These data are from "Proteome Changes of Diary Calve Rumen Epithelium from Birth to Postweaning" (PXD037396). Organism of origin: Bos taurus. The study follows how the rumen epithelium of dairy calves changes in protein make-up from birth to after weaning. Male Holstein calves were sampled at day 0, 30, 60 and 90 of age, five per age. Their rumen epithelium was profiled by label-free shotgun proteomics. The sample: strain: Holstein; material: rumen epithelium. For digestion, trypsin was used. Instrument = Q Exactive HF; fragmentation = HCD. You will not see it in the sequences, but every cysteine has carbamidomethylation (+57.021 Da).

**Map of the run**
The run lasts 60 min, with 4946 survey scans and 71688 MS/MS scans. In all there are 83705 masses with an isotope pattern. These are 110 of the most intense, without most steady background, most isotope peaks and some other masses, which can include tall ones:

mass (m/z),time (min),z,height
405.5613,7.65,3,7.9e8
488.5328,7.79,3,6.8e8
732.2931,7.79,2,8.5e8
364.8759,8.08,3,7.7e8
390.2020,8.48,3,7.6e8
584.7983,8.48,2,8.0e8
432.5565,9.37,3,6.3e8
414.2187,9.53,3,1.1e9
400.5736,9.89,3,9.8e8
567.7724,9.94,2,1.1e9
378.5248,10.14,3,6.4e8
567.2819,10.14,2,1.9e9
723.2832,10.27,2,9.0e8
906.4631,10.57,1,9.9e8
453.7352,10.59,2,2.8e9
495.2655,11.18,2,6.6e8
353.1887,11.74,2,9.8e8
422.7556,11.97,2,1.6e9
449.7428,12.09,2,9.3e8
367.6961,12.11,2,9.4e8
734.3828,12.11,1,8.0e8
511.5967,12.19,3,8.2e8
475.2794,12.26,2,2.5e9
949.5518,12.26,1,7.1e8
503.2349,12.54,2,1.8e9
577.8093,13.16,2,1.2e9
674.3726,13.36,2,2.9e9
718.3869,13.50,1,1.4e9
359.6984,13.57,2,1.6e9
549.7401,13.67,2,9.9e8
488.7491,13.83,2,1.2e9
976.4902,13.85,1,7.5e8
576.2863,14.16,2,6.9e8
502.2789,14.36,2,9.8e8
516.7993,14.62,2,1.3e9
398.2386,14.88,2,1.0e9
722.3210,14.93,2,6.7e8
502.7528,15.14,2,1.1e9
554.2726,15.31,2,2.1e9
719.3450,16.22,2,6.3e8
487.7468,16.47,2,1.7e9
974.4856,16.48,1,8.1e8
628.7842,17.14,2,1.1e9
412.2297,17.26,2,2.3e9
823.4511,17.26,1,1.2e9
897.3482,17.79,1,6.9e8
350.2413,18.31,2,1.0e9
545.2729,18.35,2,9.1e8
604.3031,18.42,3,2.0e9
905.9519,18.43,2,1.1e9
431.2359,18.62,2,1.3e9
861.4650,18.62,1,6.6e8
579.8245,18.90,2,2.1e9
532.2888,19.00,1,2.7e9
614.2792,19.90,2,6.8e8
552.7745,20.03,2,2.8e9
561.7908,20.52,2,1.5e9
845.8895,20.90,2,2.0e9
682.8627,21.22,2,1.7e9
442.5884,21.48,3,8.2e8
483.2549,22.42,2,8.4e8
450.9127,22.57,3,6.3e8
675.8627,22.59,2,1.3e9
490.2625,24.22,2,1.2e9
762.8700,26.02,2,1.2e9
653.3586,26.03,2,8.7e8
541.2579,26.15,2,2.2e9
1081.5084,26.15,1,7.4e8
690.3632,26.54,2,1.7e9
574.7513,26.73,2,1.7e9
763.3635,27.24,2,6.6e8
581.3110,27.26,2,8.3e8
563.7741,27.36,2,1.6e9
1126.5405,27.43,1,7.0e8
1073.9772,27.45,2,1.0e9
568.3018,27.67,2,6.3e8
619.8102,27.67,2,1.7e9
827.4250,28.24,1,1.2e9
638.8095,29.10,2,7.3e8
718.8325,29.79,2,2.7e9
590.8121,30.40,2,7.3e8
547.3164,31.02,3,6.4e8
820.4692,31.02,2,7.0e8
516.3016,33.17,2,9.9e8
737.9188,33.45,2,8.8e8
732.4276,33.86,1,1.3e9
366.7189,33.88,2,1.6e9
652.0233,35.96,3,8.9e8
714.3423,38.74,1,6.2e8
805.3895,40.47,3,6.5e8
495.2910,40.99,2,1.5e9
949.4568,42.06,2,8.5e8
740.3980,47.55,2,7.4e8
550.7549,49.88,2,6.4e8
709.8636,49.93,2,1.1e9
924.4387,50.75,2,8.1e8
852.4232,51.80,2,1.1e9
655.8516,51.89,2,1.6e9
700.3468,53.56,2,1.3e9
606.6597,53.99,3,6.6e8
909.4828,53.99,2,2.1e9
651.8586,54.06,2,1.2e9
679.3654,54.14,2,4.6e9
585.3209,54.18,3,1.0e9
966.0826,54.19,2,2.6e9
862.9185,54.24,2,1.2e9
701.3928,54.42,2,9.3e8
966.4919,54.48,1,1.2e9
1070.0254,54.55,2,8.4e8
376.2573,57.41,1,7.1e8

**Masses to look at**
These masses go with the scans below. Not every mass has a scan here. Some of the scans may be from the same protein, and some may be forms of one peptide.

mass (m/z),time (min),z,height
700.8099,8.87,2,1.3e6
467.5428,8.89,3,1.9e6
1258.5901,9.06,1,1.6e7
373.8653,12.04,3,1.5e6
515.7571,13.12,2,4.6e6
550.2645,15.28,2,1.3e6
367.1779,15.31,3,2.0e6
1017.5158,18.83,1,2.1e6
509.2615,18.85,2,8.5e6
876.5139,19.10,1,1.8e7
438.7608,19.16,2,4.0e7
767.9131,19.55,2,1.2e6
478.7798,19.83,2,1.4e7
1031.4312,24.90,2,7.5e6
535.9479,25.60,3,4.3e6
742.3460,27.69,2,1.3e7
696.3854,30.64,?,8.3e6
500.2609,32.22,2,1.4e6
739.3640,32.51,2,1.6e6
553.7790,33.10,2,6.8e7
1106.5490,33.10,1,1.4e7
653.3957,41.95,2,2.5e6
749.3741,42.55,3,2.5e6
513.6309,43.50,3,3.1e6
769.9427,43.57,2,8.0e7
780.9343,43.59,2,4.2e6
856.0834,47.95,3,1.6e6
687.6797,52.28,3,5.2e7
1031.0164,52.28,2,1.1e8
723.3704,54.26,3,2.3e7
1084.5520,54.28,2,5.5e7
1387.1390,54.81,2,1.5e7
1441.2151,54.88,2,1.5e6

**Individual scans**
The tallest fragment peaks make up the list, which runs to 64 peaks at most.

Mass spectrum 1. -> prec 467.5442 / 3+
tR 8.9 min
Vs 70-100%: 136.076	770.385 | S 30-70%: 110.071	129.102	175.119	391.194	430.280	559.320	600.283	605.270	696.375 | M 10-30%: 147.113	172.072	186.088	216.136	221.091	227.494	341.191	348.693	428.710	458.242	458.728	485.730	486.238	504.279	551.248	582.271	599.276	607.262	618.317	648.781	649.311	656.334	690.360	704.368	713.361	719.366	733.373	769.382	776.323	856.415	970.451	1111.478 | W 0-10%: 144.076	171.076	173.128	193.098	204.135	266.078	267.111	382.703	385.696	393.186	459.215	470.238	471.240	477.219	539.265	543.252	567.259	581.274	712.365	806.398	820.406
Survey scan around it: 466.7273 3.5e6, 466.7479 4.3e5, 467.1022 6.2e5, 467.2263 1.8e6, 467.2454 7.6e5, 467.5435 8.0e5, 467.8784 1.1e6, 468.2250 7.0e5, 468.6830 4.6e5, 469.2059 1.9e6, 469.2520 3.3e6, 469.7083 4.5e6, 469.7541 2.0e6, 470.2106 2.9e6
Putative peptide: NGQMNCHEGVVR (99%)
From: Ribonuclease 4 (RNASE4, P15467)
What each peak is: immonium H = 110.07 | a2 = 144.08 | b2 = 172.07 | y1 = 175.12 | y6++ = 348.69 | y7++ = 428.71 | y4 = 430.28 | y8-NH3++ = 477.22 | y8++ = 485.73 | y9++ = 551.25 | y5 = 559.32 | y6 = 696.38 | y7 = 856.42 | y8 = 970.45
Further peaks fit a co-eluting peptide: YGIEEHGK (2+, m/z 466.73): y1 = 147.11 | y2 = 204.14 | b2 = 221.09 | y3 = 341.19 | y4 = 470.24 | y5 = 599.28 | y6 = 712.37 | y7 = 769.38

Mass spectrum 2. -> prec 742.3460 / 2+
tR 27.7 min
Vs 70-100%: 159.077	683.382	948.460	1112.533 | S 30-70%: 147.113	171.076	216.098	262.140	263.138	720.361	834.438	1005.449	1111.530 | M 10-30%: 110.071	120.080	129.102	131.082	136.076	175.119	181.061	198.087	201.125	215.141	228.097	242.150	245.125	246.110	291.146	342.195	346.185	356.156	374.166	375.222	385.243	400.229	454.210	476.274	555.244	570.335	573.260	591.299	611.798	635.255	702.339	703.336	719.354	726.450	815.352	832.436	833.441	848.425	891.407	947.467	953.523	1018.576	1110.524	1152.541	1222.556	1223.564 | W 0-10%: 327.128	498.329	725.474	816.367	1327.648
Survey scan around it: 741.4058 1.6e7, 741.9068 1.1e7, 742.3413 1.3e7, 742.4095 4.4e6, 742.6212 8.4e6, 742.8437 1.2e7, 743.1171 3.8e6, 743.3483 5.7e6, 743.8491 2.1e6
Putative peptide: TGSQYDIQDTIDK (99%)
From: Desmoplakin (DSP, E1BKT9)
What each peak is: y1-H2O = 129.10 | a2 = 131.08 | immonium Y = 136.08 | y1 = 147.11 | b2 = 159.08 | b3-H2O = 228.10 | b3 = 246.11 | y2 = 262.14 | b4-H2O = 356.16 | b4 = 374.17 | y3 = 375.22 | y4 = 476.27 | y5 = 591.30 | y6-NH3 = 702.34 | y6 = 719.35 | y7 = 832.44 | y8 = 947.47 | y9 = 1110.52 | b11 = 1222.56

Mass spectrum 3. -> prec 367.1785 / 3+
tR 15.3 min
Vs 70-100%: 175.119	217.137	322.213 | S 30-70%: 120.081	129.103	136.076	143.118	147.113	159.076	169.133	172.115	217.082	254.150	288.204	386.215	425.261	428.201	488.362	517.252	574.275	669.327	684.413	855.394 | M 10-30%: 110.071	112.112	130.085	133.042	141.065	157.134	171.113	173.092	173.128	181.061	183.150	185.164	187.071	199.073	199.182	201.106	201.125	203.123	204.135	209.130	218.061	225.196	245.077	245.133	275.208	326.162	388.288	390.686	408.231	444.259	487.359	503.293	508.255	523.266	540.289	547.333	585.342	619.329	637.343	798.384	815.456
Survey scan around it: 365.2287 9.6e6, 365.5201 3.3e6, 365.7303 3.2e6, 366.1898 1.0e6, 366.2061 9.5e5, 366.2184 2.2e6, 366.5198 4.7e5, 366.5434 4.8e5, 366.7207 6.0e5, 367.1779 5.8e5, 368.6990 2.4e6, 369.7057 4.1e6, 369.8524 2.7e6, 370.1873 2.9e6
Putative peptide: MLGEEDHLR (99%)
From: Serpin B8 (SERPINB8, Q5BIR5)
What each peak is: immonium H = 110.07 | y1 = 175.12 | a2 = 217.14 | b2 = 245.13 | y2 = 288.20 | y5-H2O++ = 326.16 | y6-H2O++ = 390.69 | y3-NH3 = 408.23 | y3 = 425.26 | y7++ = 428.20 | y4-NH3 = 523.27 | y4 = 540.29 | y5 = 669.33 | y6 = 798.38 | y7 = 855.39

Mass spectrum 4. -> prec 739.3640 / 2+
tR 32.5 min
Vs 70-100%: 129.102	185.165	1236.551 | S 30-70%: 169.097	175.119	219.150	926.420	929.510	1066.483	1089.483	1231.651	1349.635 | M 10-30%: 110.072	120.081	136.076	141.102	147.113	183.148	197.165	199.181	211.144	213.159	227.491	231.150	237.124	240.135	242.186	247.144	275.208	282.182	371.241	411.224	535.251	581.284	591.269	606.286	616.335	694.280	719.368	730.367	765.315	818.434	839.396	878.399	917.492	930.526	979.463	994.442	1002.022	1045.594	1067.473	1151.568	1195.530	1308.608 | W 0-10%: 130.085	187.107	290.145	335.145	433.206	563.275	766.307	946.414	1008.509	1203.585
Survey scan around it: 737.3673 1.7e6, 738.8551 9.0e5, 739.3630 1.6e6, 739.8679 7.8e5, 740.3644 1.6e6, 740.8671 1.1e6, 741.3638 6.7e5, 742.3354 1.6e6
Putative peptide: KLFYSTFATEDR (90%)
From: Enoyl-CoA hydratase, mitochondrial (ECHS1, Q58DM8)
What each peak is: immonium F = 120.08 | immonium Y = 136.08 | y1 = 175.12 | b2 = 242.19 | y2 = 290.15 | b3-H2O = 371.24 | y5 = 591.27 | parent-H2O++ = 730.37 | y8 = 926.42 | y9 = 1089.48 | y10 = 1236.55 | y11 = 1349.64

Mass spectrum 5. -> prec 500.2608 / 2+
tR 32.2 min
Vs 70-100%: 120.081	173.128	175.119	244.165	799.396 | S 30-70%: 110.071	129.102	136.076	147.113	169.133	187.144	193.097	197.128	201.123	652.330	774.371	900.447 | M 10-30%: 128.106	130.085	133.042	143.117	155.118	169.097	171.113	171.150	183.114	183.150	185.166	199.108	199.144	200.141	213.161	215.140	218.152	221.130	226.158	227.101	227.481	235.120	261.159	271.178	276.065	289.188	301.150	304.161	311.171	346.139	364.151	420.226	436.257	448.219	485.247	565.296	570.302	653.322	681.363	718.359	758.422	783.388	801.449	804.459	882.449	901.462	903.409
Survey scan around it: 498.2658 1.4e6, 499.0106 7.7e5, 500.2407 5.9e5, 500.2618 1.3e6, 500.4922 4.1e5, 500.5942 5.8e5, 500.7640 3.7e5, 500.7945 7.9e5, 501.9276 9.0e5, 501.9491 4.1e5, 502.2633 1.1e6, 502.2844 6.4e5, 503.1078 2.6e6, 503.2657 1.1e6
Putative peptide: VTFSEFAAK (99%)
From: Transcription elongation regulator 1 (TCERG1, A0A3Q1NC33)
What each peak is: immonium F = 120.08 | y1-H2O = 129.10 | y1-NH3 = 130.09 | y1 = 147.11 | a2 = 173.13 | b2-H2O = 183.11 | y2-H2O = 200.14 | b2 = 201.12 | y2 = 218.15 | y3-H2O = 271.18 | y3 = 289.19 | int(FSE-H2O) = 346.14 | int(FSE) = 364.15 | y4 = 436.26 | y5 = 565.30 | y6 = 652.33 | y7 = 799.40 | y8-H2O = 882.45 | y8 = 900.45

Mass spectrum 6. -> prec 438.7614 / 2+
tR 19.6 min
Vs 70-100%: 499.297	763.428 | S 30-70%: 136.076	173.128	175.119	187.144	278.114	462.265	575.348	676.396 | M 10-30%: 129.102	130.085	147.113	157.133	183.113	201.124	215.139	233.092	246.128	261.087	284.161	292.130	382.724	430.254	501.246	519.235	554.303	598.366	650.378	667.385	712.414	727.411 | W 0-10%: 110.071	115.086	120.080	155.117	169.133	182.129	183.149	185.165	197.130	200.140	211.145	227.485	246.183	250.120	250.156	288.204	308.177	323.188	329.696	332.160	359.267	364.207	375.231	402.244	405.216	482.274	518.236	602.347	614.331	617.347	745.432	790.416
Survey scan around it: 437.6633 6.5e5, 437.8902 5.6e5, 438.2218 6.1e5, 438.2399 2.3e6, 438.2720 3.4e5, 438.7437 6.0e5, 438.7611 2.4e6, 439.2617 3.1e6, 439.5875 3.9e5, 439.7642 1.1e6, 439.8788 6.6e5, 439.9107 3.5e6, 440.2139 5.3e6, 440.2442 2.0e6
Putative peptide: ISTISSIR (99%)
From: Desmoplakin (DSP, E1BKT9)
What each peak is: a2 = 173.13 | y1 = 175.12 | b2-H2O = 183.11 | b2 = 201.12 | b3-H2O = 284.16 | y2 = 288.20 | y6-H2O++ = 329.70 | y3 = 375.23 | y4 = 462.27 | y5 = 575.35 | y6 = 676.40 | y7 = 763.43

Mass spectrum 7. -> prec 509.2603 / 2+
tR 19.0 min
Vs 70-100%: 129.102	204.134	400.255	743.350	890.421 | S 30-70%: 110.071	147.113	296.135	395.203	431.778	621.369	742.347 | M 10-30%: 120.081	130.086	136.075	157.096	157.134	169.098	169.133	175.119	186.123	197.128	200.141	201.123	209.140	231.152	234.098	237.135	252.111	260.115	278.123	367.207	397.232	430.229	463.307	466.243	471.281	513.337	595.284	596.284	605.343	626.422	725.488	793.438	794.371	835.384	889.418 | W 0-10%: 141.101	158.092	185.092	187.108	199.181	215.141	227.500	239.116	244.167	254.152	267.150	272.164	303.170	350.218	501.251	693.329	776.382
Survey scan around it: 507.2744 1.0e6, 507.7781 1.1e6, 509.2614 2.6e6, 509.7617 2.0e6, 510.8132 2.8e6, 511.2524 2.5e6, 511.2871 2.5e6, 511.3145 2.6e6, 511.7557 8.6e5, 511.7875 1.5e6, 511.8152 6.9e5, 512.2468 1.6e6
Putative peptide: KFFEQYR (90%)
From: Desmoplakin (DSP, E1BKT9)
What each peak is: immonium F = 120.08 | immonium Y = 136.08 | y1-NH3 = 158.09 | y1 = 175.12 | y3 = 466.24 | y4 = 595.28 | y5 = 742.35 | y6 = 889.42

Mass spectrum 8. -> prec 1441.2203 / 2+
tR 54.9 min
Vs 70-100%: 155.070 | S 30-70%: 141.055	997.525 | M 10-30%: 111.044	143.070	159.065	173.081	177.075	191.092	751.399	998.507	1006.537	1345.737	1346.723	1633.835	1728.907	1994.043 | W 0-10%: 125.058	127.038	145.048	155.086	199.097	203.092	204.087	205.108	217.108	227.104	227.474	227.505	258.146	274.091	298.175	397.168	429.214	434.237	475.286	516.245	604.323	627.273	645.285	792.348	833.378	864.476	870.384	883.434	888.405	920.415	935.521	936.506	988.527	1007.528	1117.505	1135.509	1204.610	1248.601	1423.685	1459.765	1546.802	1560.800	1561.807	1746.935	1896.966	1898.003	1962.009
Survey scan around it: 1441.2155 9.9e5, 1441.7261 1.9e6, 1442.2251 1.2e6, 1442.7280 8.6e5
Putative peptide: SPLMSEFQSQISSNPELAAIFESIQK (99%)
From: Cullin-associated NEDD8-dissociated protein 1 (CAND1, A7MBJ5)
What each peak is: y2-NH3 = 258.15 | b3 = 298.18 | b4 = 429.21 | y4 = 475.29 | b5 = 516.25 | y5 = 604.32 | b6-H2O = 627.27 | b6 = 645.29 | y6 = 751.40 | b7 = 792.35 | y7 = 864.48 | b8 = 920.42 | y8 = 935.52 | y9-H2O = 988.53 | y9 = 1006.54 | b10-H2O = 1117.51 | b10 = 1135.51 | b11 = 1248.60 | y12 = 1345.74 | y13 = 1459.77 | y14 = 1546.80 | y15 = 1633.84 | y16-H2O = 1728.91 | y16 = 1746.94 | y18 = 1962.01

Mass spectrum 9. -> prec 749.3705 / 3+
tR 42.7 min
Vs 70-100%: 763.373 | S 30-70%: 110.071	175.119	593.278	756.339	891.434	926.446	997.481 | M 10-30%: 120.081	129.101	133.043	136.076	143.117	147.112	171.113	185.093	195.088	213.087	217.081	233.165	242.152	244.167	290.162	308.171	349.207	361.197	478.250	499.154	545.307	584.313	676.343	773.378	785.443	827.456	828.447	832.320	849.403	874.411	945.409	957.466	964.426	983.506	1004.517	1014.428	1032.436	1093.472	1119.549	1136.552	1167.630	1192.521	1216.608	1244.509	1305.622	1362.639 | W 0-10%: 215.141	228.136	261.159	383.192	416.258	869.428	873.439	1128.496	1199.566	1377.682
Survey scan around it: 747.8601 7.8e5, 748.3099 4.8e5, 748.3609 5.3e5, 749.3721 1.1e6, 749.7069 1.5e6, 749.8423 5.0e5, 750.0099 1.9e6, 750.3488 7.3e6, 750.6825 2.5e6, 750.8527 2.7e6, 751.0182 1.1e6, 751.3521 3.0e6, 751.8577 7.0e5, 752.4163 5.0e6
Putative peptide: IKDFLQGSSCIAGIYN(deam)ETTK (90%)
From: Desmoplakin (DSP, E1BKT9)
What each peak is: immonium F = 120.08 | y1-H2O = 129.10 | immonium C(cam) = 133.04 | immonium Y = 136.08 | y1 = 147.11 | y3 = 349.21 | y4 = 478.25 | y5 = 593.28 | y6 = 756.34 | y7 = 869.43 | y8 = 926.45 | y9 = 997.48 | b13 = 1377.68

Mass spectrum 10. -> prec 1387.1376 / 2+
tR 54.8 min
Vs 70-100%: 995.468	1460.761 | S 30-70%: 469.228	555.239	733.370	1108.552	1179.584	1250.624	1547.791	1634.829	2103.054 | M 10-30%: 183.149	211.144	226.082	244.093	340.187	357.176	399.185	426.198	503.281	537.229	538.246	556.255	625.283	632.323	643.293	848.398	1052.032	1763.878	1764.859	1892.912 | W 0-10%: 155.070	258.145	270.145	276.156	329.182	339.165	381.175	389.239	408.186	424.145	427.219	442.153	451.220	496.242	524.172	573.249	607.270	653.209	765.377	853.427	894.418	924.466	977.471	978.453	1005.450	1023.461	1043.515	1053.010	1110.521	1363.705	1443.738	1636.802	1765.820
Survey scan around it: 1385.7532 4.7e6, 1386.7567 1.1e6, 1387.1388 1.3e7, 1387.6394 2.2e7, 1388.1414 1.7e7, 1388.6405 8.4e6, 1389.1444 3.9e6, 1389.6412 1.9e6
Putative peptide: SSS(ph)LSEPLEESSPIAAIFDTENLEK (40%); or SSSLS(ph)EPLEESSPIAAIFDTENLEK (25%); or SS(ph)SLSEPLEESSPIAAIFDTENLEK (20%); or S(ph)SSLSEPLEESSPIAAIFDTENLEK (10%)
These differ only in where the modification sits.
From: Desmoplakin (DSP, E1BKT9)
What each peak is for the first candidate: int(PL-CO) = 183.15 | int(PL) = 211.14 | b3-H3PO4 = 244.09 | y2-H2O = 258.15 | y2 = 276.16 | int(EPL) = 340.19 | b4-H3PO4 = 357.18 | y3 = 389.24 | int(LSEP) = 427.22 | int(EPLE) = 469.23 | y4 = 503.28 | b5-H2O = 524.17 | b6-H3PO4 = 573.25 | y5 = 632.32 | int(PLEESS) = 643.29 | b6-H2O = 653.21 | y6 = 733.37 | y7 = 848.40 | y8 = 995.47 | y19-NH3++ = 1043.52 | y19++ = 1052.03 | y9 = 1108.55 | y10 = 1179.58 | y11 = 1250.62 | y12 = 1363.71 | y13-NH3 = 1443.74 | y13 = 1460.76 | y14 = 1547.79 | y15 = 1634.83 | y16 = 1763.88 | y17 = 1892.91 | y19 = 2103.05

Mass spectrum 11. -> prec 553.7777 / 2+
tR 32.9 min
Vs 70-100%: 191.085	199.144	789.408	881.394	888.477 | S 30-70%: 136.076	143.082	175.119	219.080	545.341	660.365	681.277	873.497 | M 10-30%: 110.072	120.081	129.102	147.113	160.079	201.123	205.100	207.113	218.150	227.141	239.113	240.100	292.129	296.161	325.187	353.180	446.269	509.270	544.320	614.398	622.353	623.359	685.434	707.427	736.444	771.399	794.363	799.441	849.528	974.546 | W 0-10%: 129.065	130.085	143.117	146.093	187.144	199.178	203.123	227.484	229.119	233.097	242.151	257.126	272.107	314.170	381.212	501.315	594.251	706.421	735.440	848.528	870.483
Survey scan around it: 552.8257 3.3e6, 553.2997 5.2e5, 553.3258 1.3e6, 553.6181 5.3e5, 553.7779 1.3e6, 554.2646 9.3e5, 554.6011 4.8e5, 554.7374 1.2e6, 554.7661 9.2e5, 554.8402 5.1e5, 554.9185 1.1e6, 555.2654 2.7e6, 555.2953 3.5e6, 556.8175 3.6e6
Putative peptide: SMVEDVTGLR (99%)
From: Desmoplakin (DSP, E1BKT9)
What each peak is: y1 = 175.12 | a2 = 191.09 | b2 = 219.08 | y4 = 446.27 | y5 = 545.34 | y6 = 660.37 | y7-H2O = 771.40 | y7 = 789.41 | y8 = 888.48

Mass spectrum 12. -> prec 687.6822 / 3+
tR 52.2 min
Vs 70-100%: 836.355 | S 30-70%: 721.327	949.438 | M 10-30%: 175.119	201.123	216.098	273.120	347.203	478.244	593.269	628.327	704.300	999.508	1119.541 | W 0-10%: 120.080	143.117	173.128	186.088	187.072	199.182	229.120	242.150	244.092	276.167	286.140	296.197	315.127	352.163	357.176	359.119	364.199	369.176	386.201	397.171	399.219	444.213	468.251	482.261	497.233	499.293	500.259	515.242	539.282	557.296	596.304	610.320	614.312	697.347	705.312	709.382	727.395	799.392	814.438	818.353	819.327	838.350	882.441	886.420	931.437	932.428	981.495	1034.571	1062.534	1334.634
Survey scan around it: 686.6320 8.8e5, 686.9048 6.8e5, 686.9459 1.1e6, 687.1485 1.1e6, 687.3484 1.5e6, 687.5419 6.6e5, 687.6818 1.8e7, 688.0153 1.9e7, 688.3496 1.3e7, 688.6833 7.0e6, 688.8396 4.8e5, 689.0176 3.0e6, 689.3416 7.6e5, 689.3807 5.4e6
Putative peptide: LSLQDAVSQGLIDQDMATR (99%)
From: Desmoplakin (DSP, E1BKT9)
What each peak is: a2 = 173.13 | y1 = 175.12 | int(QG) = 186.09 | int(DA) = 187.07 | b2 = 201.12 | int(SQ) = 216.10 | int(ID) = 229.12 | int(LQ) = 242.15 | int(QD) = 244.09 | int(SQG) = 273.12 | y2 = 276.17 | int(DAV) = 286.14 | b3-H2O = 296.20 | int(QDA) = 315.13 | y3 = 347.20 | y6-H2O++ = 352.16 | int(LQD) = 357.18 | int(DQD) = 359.12 | int(AVSQ) = 386.20 | y4 = 478.24 | b5-H2O = 539.28 | b5 = 557.30 | y5 = 593.27 | b6-H2O = 610.32 | b6 = 628.33 | y6-NH3 = 704.30 | b7-H2O = 709.38 | y6 = 721.33 | b7 = 727.40 | b8 = 814.44 | y7-H2O = 818.35 | y7-NH3 = 819.33 | y7 = 836.36 | y8-H2O = 931.44 | y8 = 949.44 | b10-H2O = 981.50 | b10 = 999.51 | y9 = 1062.53 | y10 = 1119.54 | y12 = 1334.63

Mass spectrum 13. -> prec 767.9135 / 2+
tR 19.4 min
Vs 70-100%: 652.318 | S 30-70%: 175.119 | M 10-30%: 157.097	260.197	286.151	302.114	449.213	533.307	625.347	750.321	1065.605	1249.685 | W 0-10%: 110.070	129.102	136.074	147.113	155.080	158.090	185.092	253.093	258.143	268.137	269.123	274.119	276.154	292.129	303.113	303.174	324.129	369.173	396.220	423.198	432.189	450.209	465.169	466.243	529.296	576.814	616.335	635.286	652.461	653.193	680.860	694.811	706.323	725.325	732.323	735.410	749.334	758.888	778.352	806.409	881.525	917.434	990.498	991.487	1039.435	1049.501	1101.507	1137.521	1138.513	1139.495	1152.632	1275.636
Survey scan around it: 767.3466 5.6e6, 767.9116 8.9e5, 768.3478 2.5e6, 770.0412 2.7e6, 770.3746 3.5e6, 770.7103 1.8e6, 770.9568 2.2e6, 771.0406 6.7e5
Putative peptide: GVEPSPSPVRPGDIK (99%)
From: Ubiquitin recognition factor in ER-associated degradation protein 1 (UFD1, A0A3Q1N3E8)
What each peak is: a2 = 129.10 | y1 = 147.11 | b2 = 157.10 | a3 = 258.14 | y2 = 260.20 | int(PSPS) = 369.17 | y5 = 529.30 | y10++ = 533.31 | y11++ = 576.81 | y12-H2O++ = 616.34 | y12++ = 625.35 | y13-H2O++ = 680.86 | y8 = 881.53 | y10 = 1065.61 | y11 = 1152.63 | y12 = 1249.69 | b13 = 1275.64

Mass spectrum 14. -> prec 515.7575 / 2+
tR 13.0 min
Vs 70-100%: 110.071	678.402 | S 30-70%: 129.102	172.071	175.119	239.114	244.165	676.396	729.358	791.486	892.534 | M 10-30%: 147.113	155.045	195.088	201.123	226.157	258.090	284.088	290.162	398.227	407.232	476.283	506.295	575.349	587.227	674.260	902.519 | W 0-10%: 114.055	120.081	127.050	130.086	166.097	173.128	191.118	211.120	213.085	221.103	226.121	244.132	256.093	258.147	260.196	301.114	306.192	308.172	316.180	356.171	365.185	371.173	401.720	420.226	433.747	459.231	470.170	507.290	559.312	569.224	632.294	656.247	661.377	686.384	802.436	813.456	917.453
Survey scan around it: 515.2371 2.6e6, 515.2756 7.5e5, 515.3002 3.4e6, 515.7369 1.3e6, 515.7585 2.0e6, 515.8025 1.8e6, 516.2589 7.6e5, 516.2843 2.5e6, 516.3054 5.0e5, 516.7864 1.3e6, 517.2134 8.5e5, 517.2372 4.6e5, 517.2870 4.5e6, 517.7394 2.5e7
Putative peptide: (ac)-ADDKDSLPK (99%)
From: Solute carrier family 35 member A4 (SLC35A4, A0A452DK75)
What each peak is: b1 = 114.06 | y1-H2O = 129.10 | y1-NH3 = 130.09 | y1 = 147.11 | y2-H2O = 226.16 | y2 = 244.17 | y7++ = 401.72 | y8++ = 459.23 | y5 = 559.31 | b5-H2O = 569.22 | b5 = 587.23 | b6-H2O = 656.25 | b6 = 674.26 | y7 = 802.44 | y8 = 917.45
Further peaks fit a co-eluting peptide: FAHTVITSR (2+, m/z 516.28): y1 = 175.12 | b3 = 356.17 | y4 = 476.28 | y5 = 575.35 | y6 = 676.40 | y7 = 813.46

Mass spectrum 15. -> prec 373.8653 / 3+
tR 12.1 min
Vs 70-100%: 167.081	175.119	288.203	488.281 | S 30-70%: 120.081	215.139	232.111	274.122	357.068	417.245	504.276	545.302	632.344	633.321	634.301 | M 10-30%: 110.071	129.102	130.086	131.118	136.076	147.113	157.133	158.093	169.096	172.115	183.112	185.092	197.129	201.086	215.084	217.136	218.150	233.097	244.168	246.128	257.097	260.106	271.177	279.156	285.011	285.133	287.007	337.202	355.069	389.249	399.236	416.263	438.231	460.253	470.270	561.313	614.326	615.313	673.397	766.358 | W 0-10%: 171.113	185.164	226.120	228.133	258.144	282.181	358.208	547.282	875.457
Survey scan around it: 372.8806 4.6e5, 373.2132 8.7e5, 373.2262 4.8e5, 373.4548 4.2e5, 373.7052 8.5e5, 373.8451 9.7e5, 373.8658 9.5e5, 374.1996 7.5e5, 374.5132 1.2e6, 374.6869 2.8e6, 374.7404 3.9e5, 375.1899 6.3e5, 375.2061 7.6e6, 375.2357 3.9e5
Putative peptide: MLSDKEQLR (99%)
From: Cullin-associated NEDD8-dissociated protein 1 (CAND1, A7MBJ5)
What each peak is: y1-NH3 = 158.09 | y1 = 175.12 | a2 = 217.14 | y2-NH3 = 271.18 | y2 = 288.20 | y5++ = 337.20 | y3-NH3 = 399.24 | y3 = 416.26 | y7++ = 438.23 | y4 = 545.30 | y5 = 673.40 | y7 = 875.46

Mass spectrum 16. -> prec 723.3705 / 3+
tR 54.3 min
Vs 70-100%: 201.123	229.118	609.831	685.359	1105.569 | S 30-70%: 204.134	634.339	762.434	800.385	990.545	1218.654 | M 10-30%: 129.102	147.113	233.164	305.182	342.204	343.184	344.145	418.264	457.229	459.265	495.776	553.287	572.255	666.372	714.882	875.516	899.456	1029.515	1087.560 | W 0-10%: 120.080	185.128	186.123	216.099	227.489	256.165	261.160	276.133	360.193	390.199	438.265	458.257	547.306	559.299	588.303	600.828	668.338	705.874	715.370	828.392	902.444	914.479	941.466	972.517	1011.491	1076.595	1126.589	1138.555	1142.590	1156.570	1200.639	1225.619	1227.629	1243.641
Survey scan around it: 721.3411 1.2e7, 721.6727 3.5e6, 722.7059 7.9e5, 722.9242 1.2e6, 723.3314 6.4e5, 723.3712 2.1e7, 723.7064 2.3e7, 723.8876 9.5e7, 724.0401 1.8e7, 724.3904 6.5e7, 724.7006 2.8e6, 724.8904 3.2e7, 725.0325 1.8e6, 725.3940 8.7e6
Putative peptide: FLEFQYLTGGLVDPEVQGR (99%)
From: Desmoplakin (DSP, E1BKT9)
What each peak is: immonium F = 120.08 | int(TGG) = 216.10 | a2 = 233.16 | b2 = 261.16 | y6++ = 343.18 | y3 = 360.19 | b3 = 390.20 | y4 = 459.27 | y5 = 588.30 | y6-NH3 = 668.34 | y6 = 685.36 | y7 = 800.39 | b6 = 828.39 | y8 = 899.46 | b7 = 941.47 | y11 = 1126.59 | b10-H2O = 1138.56 | b10 = 1156.57 | y12 = 1227.63
Further peaks fit a co-eluting peptide: DLLDDLKSELTGK (2+, m/z 723.89): y1 = 147.11 | y2 = 204.13 | b2 = 229.12 | y3 = 305.18 | b3 = 342.20 | y4 = 418.26 | b4 = 457.23 | y5 = 547.31 | b5 = 572.26 | y6 = 634.34 | y7 = 762.43 | y8 = 875.52 | y9 = 990.55 | y10 = 1105.57 | b10 = 1142.59 | y11 = 1218.65 | b11 = 1243.64

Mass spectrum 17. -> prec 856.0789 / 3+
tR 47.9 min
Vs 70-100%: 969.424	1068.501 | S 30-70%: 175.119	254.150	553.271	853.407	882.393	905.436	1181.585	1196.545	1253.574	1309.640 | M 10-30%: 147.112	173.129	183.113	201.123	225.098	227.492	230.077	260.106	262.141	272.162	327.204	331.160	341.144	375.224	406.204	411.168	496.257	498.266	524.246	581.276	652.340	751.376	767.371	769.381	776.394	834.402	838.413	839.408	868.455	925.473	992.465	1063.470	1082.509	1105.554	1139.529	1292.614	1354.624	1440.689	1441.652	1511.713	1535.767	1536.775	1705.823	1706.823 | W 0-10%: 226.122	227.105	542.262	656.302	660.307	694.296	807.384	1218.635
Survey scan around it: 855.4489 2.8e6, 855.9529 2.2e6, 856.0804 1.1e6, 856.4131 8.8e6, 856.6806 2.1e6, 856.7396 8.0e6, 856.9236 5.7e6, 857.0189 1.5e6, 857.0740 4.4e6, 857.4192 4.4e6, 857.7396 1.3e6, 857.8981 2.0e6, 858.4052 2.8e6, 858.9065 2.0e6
Putative peptide: NGVGGGVGGIVGGGSSTGGGLSDDVFGSSR (90%)
From: Desmoplakin (DSP, E1BKT9)
What each peak is: y1 = 175.12 | int(VGGI) = 327.20 | y4 = 406.20 | b7-NH3 = 524.25 | y5 = 553.27 | y6 = 652.34 | b10-NH3 = 751.38 | y7 = 767.37 | y8 = 882.39 | y9 = 969.42 | y10 = 1082.51 | y11 = 1139.53 | y12 = 1196.55 | y13 = 1253.57 | y14 = 1354.62 | y15 = 1441.65

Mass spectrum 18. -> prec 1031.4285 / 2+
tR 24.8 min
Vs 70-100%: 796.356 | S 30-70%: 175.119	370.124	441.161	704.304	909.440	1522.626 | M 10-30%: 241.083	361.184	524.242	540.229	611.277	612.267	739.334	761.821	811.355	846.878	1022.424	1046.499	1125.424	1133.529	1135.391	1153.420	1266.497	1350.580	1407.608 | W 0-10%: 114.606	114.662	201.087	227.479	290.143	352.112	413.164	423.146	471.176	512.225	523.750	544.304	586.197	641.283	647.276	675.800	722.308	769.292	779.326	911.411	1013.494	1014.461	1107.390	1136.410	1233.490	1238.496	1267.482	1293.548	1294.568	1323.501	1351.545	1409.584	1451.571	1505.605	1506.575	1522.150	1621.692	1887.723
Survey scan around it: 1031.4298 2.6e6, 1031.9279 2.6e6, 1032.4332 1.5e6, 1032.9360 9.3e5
Putative peptide: no peptide assigned

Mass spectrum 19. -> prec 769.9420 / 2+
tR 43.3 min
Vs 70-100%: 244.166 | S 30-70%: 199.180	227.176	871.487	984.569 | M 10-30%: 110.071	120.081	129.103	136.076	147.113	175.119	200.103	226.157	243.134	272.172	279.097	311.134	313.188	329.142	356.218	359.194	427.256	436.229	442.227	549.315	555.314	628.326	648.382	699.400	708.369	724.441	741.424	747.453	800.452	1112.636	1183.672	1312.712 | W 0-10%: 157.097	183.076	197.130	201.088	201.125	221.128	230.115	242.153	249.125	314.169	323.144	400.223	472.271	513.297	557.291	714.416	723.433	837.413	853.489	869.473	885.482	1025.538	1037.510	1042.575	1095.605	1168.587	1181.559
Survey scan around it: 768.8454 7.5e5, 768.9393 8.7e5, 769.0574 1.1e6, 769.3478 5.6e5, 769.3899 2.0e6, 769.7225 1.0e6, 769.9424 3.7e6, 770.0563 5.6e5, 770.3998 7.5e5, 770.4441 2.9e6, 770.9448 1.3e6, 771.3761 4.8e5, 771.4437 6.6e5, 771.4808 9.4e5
Putative peptide: LLEAQIATGGIIDPK (99%)
From: Desmoplakin (DSP, E1BKT9)
What each peak is: y1-H2O = 129.10 | y1 = 147.11 | int(EA-H2O) = 183.08 | a2 = 199.18 | int(AQ) = 200.10 | int(EA) = 201.09 | y2-H2O = 226.16 | b2 = 227.18 | int(ATG) = 230.12 | int(QI) = 242.15 | int(LE) = 243.13 | y2 = 244.17 | int(AQI) = 313.19 | int(LEA) = 314.17 | b3 = 356.22 | y3 = 359.19 | b4 = 427.26 | int(LEAQ) = 442.23 | b5 = 555.31 | y7 = 699.40 | y8 = 800.45 | y9 = 871.49 | y10 = 984.57 | y11-NH3 = 1095.61 | y11 = 1112.64 | y12 = 1183.67 | y13 = 1312.71

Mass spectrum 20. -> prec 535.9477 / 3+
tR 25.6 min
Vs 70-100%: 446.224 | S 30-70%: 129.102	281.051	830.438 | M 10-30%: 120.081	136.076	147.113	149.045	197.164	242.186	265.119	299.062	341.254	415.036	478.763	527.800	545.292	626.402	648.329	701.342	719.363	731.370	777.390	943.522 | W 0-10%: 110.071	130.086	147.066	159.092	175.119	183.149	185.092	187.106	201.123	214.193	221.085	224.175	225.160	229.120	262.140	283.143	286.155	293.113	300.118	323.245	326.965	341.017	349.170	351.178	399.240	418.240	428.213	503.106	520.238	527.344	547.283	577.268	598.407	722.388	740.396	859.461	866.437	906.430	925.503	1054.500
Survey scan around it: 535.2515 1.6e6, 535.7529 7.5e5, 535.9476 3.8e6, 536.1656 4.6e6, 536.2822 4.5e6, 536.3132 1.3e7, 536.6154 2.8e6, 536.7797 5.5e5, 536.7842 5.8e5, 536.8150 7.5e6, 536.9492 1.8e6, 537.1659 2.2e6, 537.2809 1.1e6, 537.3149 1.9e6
Putative peptide: KLFYSTFATEDRK (99%)
From: Enoyl-CoA hydratase, mitochondrial (ECHS1, Q58DM8)
What each peak is: immonium F = 120.08 | y1-H2O = 129.10 | y1-NH3 = 130.09 | immonium Y = 136.08 | y1 = 147.11 | a2 = 214.19 | b2-H2O = 224.18 | b2-NH3 = 225.16 | b2 = 242.19 | y6-H2O++ = 351.18 | y3 = 418.24 | y4 = 547.28 | y5 = 648.33 | y6 = 719.36 | b6-H2O = 722.39 | b6 = 740.40 | y7 = 866.44
Further peaks fit a co-eluting peptide: KLVWVPSDK (2+, m/z 536.31): y2 = 262.14 | b3 = 341.25 | y3 = 349.17 | y4 = 446.22 | y5 = 545.29 | b5 = 626.40 | y6 = 731.37 | y7 = 830.44 | y8 = 943.52

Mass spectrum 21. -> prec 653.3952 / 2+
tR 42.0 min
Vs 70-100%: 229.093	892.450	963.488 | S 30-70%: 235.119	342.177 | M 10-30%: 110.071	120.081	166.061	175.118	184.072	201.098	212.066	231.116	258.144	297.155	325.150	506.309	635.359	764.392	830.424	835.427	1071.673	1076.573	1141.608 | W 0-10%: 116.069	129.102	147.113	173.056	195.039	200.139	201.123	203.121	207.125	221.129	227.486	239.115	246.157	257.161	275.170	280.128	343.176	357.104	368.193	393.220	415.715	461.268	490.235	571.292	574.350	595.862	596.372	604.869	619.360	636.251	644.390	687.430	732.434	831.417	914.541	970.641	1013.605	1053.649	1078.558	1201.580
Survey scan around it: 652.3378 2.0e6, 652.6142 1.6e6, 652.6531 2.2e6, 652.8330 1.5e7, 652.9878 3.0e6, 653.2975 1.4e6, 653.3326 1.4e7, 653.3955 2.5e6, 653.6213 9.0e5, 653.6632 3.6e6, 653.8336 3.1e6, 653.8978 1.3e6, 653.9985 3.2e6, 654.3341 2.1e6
Putative peptide: PHTGLLLLSVQK (99%)
From: Desmoplakin (DSP, E1BKT9)
What each peak is: immonium H = 110.07 | y1-H2O = 129.10 | y1 = 147.11 | a2 = 207.13 | b2 = 235.12 | y2-H2O = 257.16 | y2-NH3 = 258.14 | y2 = 275.17 | y4 = 461.27 | y5 = 574.35 | y11-H2O++ = 595.86 | y11++ = 604.87 | b6 = 619.36 | parent-H2O++ = 644.39 | y6 = 687.43 | b7 = 732.43 | b9-H2O = 914.54 | y9 = 970.64 | b10-H2O = 1013.61 | y10-H2O = 1053.65 | y10 = 1071.67

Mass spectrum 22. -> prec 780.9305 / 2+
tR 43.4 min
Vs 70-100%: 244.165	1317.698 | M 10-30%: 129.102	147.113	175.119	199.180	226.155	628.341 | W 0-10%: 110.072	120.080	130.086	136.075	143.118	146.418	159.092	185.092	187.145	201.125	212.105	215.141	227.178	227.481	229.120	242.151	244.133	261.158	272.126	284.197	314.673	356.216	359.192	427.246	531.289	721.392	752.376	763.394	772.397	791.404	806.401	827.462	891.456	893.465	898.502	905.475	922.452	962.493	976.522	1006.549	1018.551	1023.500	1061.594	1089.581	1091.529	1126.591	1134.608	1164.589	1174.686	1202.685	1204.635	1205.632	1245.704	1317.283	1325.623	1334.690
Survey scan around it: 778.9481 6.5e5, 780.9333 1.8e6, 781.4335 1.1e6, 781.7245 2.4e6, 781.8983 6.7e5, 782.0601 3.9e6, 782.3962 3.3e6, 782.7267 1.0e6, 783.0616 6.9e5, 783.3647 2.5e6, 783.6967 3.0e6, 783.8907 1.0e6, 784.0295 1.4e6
Putative peptide: unknown

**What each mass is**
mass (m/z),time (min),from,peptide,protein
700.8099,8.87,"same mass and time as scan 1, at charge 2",NGQMNCHEGVVR,RNASE4
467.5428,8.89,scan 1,NGQMNCHEGVVR,RNASE4
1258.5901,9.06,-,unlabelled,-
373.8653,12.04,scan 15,MLSDKEQLR,CAND1
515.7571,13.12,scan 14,(ac)-ADDKDSLPK,SLC35A4
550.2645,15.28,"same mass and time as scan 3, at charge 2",MLGEEDHLR,SERPINB8
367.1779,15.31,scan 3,MLGEEDHLR,SERPINB8
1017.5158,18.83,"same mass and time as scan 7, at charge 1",KFFEQYR,DSP
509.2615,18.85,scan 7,KFFEQYR,DSP
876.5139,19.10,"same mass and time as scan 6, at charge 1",ISTISSIR,DSP
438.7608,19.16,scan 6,ISTISSIR,DSP
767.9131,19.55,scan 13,GVEPSPSPVRPGDIK,UFD1
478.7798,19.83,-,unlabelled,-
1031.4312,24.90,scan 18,unlabelled,-
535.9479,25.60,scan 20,KLFYSTFATEDRK,ECHS1
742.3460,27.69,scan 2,TGSQYDIQDTIDK,DSP
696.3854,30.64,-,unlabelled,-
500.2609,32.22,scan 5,VTFSEFAAK,TCERG1
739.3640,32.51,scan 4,KLFYSTFATEDR,ECHS1
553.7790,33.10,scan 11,SMVEDVTGLR,DSP
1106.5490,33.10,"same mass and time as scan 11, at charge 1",SMVEDVTGLR,DSP
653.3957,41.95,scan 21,PHTGLLLLSVQK,DSP
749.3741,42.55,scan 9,IKDFLQGSSCIAGIYN(deam)ETTK,DSP
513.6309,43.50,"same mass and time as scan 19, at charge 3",LLEAQIATGGIIDPK,DSP
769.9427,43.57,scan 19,LLEAQIATGGIIDPK,DSP
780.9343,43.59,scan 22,unlabelled,-
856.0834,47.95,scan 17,NGVGGGVGGIVGGGSSTGGGLSDDVFGSSR,DSP
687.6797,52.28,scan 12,LSLQDAVSQGLIDQDMATR,DSP
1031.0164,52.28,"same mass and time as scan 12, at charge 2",LSLQDAVSQGLIDQDMATR,DSP
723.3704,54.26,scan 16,FLEFQYLTGGLVDPEVQGR,DSP
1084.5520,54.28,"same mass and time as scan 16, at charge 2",FLEFQYLTGGLVDPEVQGR,DSP
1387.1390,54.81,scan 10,SSS(ph)LSEPLEESSPIAAIFDTENLEK (site uncertain),DSP
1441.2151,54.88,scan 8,SPLMSEFQSQISSNPELAAIFESIQK,CAND1

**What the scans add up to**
- Scans 2, 6, 7, 9, 10, 11, 12, 16, 17, 19 and 21: 11 peptides of Desmoplakin (DSP, E1BKT9). These scans cover residues 2204-2215, 2260-2279, 2377-2391, 2534-2546, 2552-2558, 2575-2604, 2611-2618, 2624-2648, 2687-2705, 2744-2762 and 2810-2819 of its 2889 residues.
- Scans 4 and 20: 2 peptides of Enoyl-CoA hydratase, mitochondrial (ECHS1, Q58DM8). These scans cover residues 261-273 of its 290 residues.
- Scans 8 and 15: 2 peptides of Cullin-associated NEDD8-dissociated protein 1 (CAND1, A7MBJ5). These scans cover residues 95-103 and 1192-1217 of its 1230 residues.